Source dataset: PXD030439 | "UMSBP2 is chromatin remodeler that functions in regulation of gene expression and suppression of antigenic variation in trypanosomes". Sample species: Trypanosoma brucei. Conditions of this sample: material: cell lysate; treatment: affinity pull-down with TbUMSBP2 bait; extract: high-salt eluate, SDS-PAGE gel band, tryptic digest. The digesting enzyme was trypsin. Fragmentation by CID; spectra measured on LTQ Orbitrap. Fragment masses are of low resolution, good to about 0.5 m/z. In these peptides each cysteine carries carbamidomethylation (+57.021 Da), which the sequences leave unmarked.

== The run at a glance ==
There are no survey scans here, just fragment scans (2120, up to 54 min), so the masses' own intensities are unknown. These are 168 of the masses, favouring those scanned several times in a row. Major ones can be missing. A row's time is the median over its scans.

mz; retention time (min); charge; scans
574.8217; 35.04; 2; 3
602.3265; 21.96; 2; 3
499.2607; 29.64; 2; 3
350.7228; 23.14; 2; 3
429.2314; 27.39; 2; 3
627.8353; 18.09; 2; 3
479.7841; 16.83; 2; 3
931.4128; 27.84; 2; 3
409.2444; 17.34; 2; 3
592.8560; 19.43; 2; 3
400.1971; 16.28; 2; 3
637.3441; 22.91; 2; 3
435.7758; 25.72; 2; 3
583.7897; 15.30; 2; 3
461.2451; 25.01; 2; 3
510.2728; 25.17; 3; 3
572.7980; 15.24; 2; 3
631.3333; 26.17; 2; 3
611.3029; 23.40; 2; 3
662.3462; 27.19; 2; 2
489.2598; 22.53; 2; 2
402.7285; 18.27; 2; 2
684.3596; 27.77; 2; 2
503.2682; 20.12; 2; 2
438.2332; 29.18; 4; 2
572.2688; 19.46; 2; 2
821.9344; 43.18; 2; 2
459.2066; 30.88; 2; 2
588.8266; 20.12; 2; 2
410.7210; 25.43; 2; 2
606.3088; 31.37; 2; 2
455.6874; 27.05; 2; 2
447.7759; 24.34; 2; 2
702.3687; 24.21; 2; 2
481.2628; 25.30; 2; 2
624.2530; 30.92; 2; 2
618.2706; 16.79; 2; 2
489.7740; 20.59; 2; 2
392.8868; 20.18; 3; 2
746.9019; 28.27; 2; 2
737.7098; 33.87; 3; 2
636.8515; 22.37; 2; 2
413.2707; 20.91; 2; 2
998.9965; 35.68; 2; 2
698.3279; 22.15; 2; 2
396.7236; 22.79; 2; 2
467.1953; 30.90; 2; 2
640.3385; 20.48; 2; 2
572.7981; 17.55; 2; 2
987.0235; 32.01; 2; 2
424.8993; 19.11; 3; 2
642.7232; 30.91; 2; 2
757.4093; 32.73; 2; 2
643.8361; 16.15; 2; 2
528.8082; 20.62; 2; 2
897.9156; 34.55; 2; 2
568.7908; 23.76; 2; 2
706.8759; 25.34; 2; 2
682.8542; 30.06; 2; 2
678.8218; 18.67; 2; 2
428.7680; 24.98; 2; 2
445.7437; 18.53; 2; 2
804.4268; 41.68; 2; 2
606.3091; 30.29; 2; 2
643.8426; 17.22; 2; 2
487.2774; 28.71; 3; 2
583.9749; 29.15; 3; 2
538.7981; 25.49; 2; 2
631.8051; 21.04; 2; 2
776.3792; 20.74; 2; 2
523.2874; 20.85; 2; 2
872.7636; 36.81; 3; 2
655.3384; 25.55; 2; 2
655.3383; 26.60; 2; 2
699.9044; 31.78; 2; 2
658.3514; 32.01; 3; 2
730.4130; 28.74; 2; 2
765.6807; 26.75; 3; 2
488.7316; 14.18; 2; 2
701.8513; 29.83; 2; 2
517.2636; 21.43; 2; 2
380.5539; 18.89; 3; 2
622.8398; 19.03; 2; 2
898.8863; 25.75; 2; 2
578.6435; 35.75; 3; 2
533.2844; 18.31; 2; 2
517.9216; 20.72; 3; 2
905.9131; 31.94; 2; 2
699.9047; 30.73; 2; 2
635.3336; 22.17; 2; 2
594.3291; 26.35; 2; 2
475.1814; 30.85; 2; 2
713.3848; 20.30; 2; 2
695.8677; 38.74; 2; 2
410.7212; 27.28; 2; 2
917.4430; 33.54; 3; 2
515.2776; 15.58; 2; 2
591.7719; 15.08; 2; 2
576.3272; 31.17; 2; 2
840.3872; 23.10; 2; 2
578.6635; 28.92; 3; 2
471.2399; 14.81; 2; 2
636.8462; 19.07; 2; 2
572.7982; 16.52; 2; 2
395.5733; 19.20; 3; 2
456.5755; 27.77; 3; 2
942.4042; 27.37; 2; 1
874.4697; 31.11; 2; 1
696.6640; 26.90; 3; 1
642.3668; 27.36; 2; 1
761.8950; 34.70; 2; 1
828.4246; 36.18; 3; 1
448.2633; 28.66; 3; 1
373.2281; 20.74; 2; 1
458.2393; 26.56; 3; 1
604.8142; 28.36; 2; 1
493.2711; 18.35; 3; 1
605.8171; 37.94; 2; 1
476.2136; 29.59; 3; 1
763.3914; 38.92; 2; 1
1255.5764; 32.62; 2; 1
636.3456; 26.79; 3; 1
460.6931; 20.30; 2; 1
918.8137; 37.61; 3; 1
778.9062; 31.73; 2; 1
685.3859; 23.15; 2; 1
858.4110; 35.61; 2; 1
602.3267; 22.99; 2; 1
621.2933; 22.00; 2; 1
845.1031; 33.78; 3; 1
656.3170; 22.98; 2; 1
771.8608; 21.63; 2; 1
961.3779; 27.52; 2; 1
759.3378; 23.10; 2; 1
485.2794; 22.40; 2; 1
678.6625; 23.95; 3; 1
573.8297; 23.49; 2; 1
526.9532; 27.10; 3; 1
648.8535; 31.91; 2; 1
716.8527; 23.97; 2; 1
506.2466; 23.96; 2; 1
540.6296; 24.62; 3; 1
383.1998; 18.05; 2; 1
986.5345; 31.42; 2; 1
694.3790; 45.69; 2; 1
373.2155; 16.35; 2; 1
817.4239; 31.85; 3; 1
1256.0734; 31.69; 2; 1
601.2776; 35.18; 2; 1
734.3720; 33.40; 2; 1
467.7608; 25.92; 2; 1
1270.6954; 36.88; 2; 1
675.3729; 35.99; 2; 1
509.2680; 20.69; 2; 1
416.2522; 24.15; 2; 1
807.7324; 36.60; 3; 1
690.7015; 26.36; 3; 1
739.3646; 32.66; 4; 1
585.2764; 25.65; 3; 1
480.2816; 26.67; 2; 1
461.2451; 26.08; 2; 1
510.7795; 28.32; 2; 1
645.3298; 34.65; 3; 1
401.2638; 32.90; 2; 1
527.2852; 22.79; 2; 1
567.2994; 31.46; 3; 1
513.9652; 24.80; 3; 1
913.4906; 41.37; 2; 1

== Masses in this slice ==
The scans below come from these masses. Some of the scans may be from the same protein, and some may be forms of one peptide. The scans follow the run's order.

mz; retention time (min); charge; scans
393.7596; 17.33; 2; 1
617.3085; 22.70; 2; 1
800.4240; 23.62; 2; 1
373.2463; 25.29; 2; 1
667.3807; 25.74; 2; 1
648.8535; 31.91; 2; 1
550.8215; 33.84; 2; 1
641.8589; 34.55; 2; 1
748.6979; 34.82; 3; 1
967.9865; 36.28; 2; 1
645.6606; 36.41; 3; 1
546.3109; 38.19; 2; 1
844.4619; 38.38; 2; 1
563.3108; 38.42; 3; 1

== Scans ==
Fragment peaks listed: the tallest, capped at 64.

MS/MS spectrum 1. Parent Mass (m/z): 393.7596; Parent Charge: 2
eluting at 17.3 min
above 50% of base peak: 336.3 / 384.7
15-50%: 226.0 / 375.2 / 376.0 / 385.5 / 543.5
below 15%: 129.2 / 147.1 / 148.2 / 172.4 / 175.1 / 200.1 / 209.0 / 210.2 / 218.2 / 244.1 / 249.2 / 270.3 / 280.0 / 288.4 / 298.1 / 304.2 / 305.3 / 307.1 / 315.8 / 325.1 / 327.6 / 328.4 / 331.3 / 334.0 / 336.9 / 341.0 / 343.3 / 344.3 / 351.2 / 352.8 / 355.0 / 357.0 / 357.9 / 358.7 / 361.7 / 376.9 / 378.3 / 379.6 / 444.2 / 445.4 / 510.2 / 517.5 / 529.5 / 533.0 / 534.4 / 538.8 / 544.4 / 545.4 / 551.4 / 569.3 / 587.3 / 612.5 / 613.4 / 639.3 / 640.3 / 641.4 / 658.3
Suggested sequence: DKVLIAK, probability 90%
Peak identities: 129.2 = y1-H2O, 147.1 = y1, 218.2 = y2, 226.0 = b2-H2O, 244.1 = b2, 331.3 = y3, 336.3 = y6²⁺, 343.3 = b3, 384.7 = parent-H2O²⁺, 444.2 = y4, 543.5 = y5, 544.4 = y5 iso1, 551.4 = b5-H2O, 569.3 = b5

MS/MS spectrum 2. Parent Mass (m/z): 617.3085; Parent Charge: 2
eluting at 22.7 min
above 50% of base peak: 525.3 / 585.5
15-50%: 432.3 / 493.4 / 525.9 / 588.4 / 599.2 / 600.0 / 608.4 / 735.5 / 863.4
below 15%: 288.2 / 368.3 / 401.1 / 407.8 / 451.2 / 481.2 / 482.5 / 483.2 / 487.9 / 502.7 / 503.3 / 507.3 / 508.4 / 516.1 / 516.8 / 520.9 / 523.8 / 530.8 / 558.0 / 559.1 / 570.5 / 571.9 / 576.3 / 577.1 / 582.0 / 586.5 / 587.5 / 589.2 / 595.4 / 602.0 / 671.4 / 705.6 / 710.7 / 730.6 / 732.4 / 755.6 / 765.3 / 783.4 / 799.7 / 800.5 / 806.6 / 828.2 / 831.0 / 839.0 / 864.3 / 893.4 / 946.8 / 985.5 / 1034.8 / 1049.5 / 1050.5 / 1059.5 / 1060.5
Suggested sequence: ALGEGAM(ox)HYIR, probability 99%
Peak identities: 288.2 = y2, 368.3 = y5²⁺, 432.3 = y7²⁺, 451.2 = y3, 481.2 = b6-H2O, 487.9 = y8-H2O²⁺, 525.3 = y9²⁺, 582.0 = y10²⁺, 588.4 = y4, 589.2 = y4 iso1, 608.4 = parent-H2O²⁺, 735.5 = y5, 765.3 = b8-H2O, 783.4 = b8, 863.4 = y7, 864.3 = y7 iso1, 1049.5 = y9, 1050.5 = y9 iso1, 1059.5 = b10

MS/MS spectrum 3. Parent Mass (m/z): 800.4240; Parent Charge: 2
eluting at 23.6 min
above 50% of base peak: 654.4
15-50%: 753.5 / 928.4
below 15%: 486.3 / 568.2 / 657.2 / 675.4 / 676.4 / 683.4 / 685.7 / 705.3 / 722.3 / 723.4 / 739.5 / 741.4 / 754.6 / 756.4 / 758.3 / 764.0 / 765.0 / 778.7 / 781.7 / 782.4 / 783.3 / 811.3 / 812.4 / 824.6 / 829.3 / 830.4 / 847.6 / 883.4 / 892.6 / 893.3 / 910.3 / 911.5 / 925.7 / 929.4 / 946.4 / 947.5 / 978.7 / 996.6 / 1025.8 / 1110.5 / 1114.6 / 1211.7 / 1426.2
Suggested sequence: ETASTNATAVPAPITR, probability 99%
Peak identities: 486.3 = y4, 654.4 = y6, 676.4 = y14-H2O²⁺, 753.5 = y7, 754.6 = y7 iso1, 758.3 = b8-H2O, 824.6 = y8, 829.3 = b9-H2O, 925.7 = y9, 928.4 = b10-H2O, 946.4 = b10, 947.5 = b10 iso1, 996.6 = y10, 1110.5 = y11, 1114.6 = b12

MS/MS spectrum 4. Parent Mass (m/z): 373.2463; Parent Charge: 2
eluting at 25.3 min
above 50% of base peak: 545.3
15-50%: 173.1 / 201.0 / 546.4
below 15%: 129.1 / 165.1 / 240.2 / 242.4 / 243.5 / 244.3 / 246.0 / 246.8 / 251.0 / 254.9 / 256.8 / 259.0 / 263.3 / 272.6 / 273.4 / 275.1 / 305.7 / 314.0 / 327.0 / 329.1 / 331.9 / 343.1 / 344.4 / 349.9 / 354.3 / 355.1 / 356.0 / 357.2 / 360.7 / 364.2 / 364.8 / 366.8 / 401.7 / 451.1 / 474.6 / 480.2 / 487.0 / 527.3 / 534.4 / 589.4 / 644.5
Suggested sequence: no peptide assigned

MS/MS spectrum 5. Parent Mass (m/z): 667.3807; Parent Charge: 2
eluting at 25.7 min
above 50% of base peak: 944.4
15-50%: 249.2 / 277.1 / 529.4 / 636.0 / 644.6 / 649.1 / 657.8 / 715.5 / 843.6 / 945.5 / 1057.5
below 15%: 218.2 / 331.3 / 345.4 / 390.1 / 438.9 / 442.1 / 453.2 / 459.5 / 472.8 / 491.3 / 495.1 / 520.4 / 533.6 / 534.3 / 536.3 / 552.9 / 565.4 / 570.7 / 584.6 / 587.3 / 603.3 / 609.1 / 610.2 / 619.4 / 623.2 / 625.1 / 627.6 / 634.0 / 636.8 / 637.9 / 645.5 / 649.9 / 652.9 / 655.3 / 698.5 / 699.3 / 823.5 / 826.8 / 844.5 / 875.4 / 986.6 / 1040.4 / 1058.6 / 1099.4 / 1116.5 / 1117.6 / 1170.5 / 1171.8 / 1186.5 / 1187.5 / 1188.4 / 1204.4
Suggested sequence: YLITQQQQLAK, probability 99%
Peak identities: 218.2 = y2, 249.2 = a2, 277.1 = b2, 331.3 = y3, 390.1 = b3, 459.5 = y4, 472.8 = y8²⁺, 491.3 = b4, 529.4 = y9²⁺, 587.3 = y5, 619.4 = b5, 715.5 = y6, 843.6 = y7, 844.5 = y7 iso1, 875.4 = b7, 944.4 = y8, 945.5 = y8 iso1, 986.6 = b8-NH3, 1057.5 = y9, 1058.6 = y9 iso1, 1099.4 = b9-NH3, 1116.5 = b9, 1117.6 = b9 iso1

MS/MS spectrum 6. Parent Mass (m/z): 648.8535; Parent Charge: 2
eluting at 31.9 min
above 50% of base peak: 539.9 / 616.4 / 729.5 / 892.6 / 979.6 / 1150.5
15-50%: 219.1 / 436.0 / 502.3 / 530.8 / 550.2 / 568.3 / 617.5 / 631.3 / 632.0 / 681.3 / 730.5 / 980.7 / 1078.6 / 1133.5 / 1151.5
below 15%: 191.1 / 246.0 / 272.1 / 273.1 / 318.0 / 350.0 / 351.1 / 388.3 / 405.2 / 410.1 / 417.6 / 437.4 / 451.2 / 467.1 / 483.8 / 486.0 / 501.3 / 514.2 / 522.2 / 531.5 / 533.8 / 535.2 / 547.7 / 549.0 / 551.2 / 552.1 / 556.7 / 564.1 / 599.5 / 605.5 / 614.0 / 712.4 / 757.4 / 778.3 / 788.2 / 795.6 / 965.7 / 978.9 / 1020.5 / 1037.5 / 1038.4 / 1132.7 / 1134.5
Suggested sequence: AFVSYLNNQIK, probability 99%
Peak identities: 191.1 = a2, 219.1 = b2, 388.3 = y3, 405.2 = b4, 502.3 = y4, 539.9 = y9²⁺, 568.3 = b5, 616.4 = y5, 617.5 = y5 iso1, 681.3 = b6, 712.4 = y6-NH3, 729.5 = y6, 730.5 = y6 iso1, 778.3 = b7-NH3, 795.6 = b7, 892.6 = y7, 979.6 = y8, 980.7 = y8 iso1, 1020.5 = b9-NH3, 1037.5 = b9, 1038.4 = b9 iso1, 1078.6 = y9, 1132.7 = b10-H2O, 1133.5 = b10-NH3, 1134.5 = b10-NH3 iso1, 1150.5 = b10, 1151.5 = b10 iso1

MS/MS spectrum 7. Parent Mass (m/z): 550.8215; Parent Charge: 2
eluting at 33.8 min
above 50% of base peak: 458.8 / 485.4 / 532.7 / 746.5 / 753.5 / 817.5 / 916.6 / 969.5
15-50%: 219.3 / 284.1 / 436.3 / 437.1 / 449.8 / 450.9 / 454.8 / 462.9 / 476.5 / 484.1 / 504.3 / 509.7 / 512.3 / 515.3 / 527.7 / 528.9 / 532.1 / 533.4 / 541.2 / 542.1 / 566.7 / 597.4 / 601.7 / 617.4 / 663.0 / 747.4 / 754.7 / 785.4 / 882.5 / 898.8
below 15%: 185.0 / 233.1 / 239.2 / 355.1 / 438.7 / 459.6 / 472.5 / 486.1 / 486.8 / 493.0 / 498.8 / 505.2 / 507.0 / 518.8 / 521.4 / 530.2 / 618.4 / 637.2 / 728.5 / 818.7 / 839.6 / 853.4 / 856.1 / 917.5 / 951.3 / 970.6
Suggested sequence: AIVAELRESL, probability 99%
Peak identities: 219.3 = y2, 284.1 = b3, 355.1 = b4, 458.8 = y8²⁺, 485.4 = b9²⁺, 504.3 = y4, 505.2 = y4 iso1, 515.3 = y9²⁺, 542.1 = parent-H2O²⁺, 597.4 = b6, 617.4 = y5, 618.4 = y5 iso1, 728.5 = y6-H2O, 746.5 = y6, 747.4 = y6 iso1, 753.5 = b7, 754.7 = b7 iso1, 817.5 = y7, 818.7 = y7 iso1, 882.5 = b8, 916.6 = y8, 917.5 = y8 iso1, 969.5 = b9, 970.6 = b9 iso1

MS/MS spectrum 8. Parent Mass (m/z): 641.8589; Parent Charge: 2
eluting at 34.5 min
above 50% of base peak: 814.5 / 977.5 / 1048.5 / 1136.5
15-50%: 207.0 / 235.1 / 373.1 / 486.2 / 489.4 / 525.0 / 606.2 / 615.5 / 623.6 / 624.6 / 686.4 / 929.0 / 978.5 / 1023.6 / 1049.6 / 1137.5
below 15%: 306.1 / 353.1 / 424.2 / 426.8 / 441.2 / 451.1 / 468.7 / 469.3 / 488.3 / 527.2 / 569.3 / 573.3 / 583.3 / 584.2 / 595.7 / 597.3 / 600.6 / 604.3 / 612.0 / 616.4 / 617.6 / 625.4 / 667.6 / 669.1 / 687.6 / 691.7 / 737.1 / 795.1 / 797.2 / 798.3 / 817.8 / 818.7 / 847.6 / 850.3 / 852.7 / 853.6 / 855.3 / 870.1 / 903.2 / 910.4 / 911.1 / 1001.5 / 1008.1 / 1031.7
Suggested sequence: AYAYQAELLLK, probability 99%
Peak identities: 207.0 = a2, 235.1 = b2, 306.1 = b3, 373.1 = y3, 441.2 = a4, 451.1 = b4-H2O, 469.3 = b4 or y4-NH3, 486.2 = y4, 489.4 = y8²⁺, 525.0 = y9²⁺, 606.2 = y10²⁺, 615.5 = y5, 616.4 = y5 iso1, 686.4 = y6, 687.6 = y6 iso1, 797.2 = b7, 814.5 = y7, 910.4 = b8, 977.5 = y8, 978.5 = y8 iso1, 1023.6 = b9, 1048.5 = y9, 1049.6 = y9 iso1, 1136.5 = b10, 1137.5 = b10 iso1

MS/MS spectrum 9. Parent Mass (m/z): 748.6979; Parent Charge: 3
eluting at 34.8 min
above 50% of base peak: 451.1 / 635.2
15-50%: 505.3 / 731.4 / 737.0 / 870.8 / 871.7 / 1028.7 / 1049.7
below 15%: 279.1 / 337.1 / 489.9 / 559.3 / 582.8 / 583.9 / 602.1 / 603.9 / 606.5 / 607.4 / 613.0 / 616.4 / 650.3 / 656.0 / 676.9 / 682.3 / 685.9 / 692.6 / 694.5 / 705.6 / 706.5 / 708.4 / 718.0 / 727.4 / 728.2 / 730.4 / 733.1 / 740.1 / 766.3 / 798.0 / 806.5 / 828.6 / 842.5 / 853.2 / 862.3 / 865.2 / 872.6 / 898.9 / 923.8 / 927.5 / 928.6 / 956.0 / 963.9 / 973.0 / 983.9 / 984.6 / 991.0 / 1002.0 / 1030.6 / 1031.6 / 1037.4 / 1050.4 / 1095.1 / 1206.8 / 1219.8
Suggested sequence: TSSGDFDKTVGVDETVTNLMK, probability 99%
Peak identities: 505.3 = y4, 603.9 = y11²⁺, 606.5 = y5, 682.3 = a7, 705.6 = y6, 806.5 = y7, 870.8 = b17²⁺, 898.9 = y16²⁺, 927.5 = b18²⁺, 983.9 = b19²⁺, 1028.7 = y19²⁺, 1049.7 = b20²⁺, 1206.8 = y11

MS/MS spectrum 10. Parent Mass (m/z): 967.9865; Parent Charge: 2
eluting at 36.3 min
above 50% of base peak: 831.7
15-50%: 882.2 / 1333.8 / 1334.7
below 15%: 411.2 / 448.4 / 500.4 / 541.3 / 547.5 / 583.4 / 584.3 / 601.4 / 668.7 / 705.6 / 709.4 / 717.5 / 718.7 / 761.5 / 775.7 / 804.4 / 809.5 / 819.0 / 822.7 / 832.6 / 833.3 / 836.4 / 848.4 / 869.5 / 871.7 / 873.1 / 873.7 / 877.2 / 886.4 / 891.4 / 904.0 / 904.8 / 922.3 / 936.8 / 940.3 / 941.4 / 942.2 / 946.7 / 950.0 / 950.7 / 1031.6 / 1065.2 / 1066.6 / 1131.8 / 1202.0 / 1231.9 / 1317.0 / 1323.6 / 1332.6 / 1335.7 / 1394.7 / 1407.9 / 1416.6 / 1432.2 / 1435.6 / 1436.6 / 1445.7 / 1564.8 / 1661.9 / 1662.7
Suggested sequence: TATPETPELFTEAVETAK, probability 99%
Peak identities: 448.4 = y4, 547.5 = y5, 583.4 = b6-H2O, 709.4 = y13-H2O²⁺, 809.5 = b8-H2O, 822.7 = y15-H2O²⁺, 831.7 = y15²⁺, 848.4 = y8, 873.1 = y16-H2O²⁺, 882.2 = y16²⁺, 940.3 = b9, 1334.7 = y12, 1335.7 = y12 iso1, 1435.6 = y13, 1436.6 = y13 iso1, 1661.9 = y15, 1662.7 = y15 iso1

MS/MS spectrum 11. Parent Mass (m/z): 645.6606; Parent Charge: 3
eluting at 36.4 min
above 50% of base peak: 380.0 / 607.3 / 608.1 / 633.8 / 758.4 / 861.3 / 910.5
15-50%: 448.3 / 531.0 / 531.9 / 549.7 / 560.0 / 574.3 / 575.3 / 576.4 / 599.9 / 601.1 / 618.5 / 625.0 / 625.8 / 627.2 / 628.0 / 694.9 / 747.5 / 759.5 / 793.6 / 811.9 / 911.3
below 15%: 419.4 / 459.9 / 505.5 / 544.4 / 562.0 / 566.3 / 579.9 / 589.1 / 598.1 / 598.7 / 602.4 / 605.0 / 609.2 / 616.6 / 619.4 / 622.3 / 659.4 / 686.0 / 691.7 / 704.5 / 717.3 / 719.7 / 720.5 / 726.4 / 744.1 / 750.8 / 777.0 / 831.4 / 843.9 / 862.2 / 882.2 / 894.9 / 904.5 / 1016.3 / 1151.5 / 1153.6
Suggested sequence: TATPETPELFTEAVETAK, probability 90%
Peak identities: 448.3 = y4, 544.4 = b10²⁺, 618.5 = y6, 686.0 = b13-H2O²⁺, 694.9 = b13²⁺, 747.5 = y7, 882.2 = y16²⁺, 894.9 = b17²⁺

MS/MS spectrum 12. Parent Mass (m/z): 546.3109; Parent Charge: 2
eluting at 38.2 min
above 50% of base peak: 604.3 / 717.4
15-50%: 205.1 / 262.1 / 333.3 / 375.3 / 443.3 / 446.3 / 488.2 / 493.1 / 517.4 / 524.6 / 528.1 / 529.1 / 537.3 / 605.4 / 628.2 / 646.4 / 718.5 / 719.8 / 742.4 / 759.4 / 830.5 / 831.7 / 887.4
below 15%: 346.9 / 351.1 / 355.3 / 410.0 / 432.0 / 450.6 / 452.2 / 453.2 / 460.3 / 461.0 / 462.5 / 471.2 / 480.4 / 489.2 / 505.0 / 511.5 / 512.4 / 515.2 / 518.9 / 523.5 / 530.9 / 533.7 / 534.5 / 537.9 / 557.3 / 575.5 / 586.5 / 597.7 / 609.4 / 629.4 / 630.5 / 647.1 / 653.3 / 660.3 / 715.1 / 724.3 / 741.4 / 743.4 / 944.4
Suggested sequence: FNILSAIKGE, probability 99%
Peak identities: 205.1 = y2, 262.1 = b2, 333.3 = y3, 375.3 = b3, 446.3 = y4, 460.3 = a4, 488.2 = b4, 489.2 = b4 iso1, 517.4 = y5, 537.3 = parent-H2O²⁺, 557.3 = b5-H2O, 575.5 = b5, 604.3 = y6, 605.4 = y6 iso1, 646.4 = b6, 717.4 = y7, 718.5 = y7 iso1, 741.4 = b7-H2O, 742.4 = b7-NH3, 743.4 = b7-NH3 iso1, 759.4 = b7, 830.5 = y8, 831.7 = y8 iso1, 887.4 = b8, 944.4 = y9 or b9

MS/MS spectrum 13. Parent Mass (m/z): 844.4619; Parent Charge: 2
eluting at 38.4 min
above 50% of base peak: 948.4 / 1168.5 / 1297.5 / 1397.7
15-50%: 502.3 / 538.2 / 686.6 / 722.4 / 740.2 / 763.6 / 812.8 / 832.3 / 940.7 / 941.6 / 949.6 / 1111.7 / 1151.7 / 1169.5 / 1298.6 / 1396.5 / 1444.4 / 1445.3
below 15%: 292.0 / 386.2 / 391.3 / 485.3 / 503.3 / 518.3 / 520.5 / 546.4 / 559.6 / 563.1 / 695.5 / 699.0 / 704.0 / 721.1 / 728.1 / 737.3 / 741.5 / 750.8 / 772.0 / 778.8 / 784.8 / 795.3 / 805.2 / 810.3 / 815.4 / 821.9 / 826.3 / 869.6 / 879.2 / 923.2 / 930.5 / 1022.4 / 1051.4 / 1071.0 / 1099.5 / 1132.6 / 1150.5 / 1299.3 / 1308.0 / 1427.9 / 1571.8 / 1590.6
Suggested sequence: YKVEGYPTLVFFPK, probability 99%
Peak identities: 292.0 = b2, 391.3 = y3 or b3, 502.3 = b4-H2O, 538.2 = y4, 699.0 = y12²⁺, 722.4 = b6-H2O, 740.2 = b6, 930.5 = y8-H2O, 948.4 = y8, 949.6 = y8 iso1, 1051.4 = b9, 1111.7 = y9, 1132.6 = b10-H2O, 1150.5 = b10, 1168.5 = y10, 1169.5 = y10 iso1, 1297.5 = y11, 1298.6 = y11 iso1, 1396.5 = y12, 1444.4 = b12, 1445.3 = b12 iso1

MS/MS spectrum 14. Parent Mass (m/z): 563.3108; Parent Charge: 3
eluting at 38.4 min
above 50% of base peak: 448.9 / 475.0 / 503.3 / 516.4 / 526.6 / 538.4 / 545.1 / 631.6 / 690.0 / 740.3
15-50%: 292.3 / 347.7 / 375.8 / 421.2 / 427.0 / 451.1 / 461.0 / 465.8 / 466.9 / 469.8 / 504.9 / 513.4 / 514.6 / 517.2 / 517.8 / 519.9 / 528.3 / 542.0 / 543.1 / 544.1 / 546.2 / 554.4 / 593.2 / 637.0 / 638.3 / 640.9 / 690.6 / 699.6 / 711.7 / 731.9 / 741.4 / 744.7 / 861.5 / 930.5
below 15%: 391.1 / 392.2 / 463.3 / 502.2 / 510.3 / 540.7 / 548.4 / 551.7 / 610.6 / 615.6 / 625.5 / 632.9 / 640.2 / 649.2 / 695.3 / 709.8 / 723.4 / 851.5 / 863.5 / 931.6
Same neutral mass as scan 13, in a different charge state and at about the same time. Shared peaks include that scan's b2, b6 and y4.
Suggested sequence: YKVEGYPTLVFFPK, probability 99%
Peak identities: 292.3 = b2, 375.8 = y6²⁺, 391.1 = y3 or b3, 469.8 = b8²⁺, 475.0 = y8²⁺, 502.2 = b4-H2O, 526.6 = b9²⁺, 538.4 = y4, 740.3 = b6, 741.4 = b6 iso1, 851.5 = y7

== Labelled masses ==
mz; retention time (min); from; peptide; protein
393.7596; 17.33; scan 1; DKVLIAK; Tb07.27M11.560
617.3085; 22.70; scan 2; ALGEGAM(ox)HYIR; Tb07.27M11.560
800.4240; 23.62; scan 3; ETASTNATAVPAPITR; Uncharacterized protein (Q38EJ5)
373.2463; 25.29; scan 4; unassigned; -
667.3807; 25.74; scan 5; YLITQQQQLAK; Uncharacterized protein (Q38EJ5)
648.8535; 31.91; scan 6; AFVSYLNNQIK; Tb07.27M11.560
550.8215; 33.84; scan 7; AIVAELRESL; Uncharacterized protein (Q38EJ5)
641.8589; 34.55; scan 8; AYAYQAELLLK; Uncharacterized protein (Q38EJ5)
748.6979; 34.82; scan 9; TSSGDFDKTVGVDETVTNLMK; Tb07.27M11.560
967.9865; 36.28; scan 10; TATPETPELFTEAVETAK; Uncharacterized protein (Q38EJ5)
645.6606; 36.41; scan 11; TATPETPELFTEAVETAK; Uncharacterized protein (Q38EJ5)
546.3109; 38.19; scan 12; FNILSAIKGE; Tb07.27M11.560
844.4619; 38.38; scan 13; YKVEGYPTLVFFPK; Tb07.27M11.560
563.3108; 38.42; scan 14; YKVEGYPTLVFFPK; Tb07.27M11.560

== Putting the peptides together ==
- Scans 1, 2, 6, 9, 12, 13 and 14: 6 peptides of protein disulfide-isomerase (Tb07.27M11.560, Q57WS0). These scans cover residues 86-92, 134-144, 227-240, 271-291, 318-328 and 368-377 of its 377 residues.
- Scans 3, 5, 7, 8, 10 and 11: 5 peptides of Uncharacterized protein (Tb09.160.5530, Q38EJ5). These scans cover residues 82-92, 119-163 and 337-346 of its 346 residues.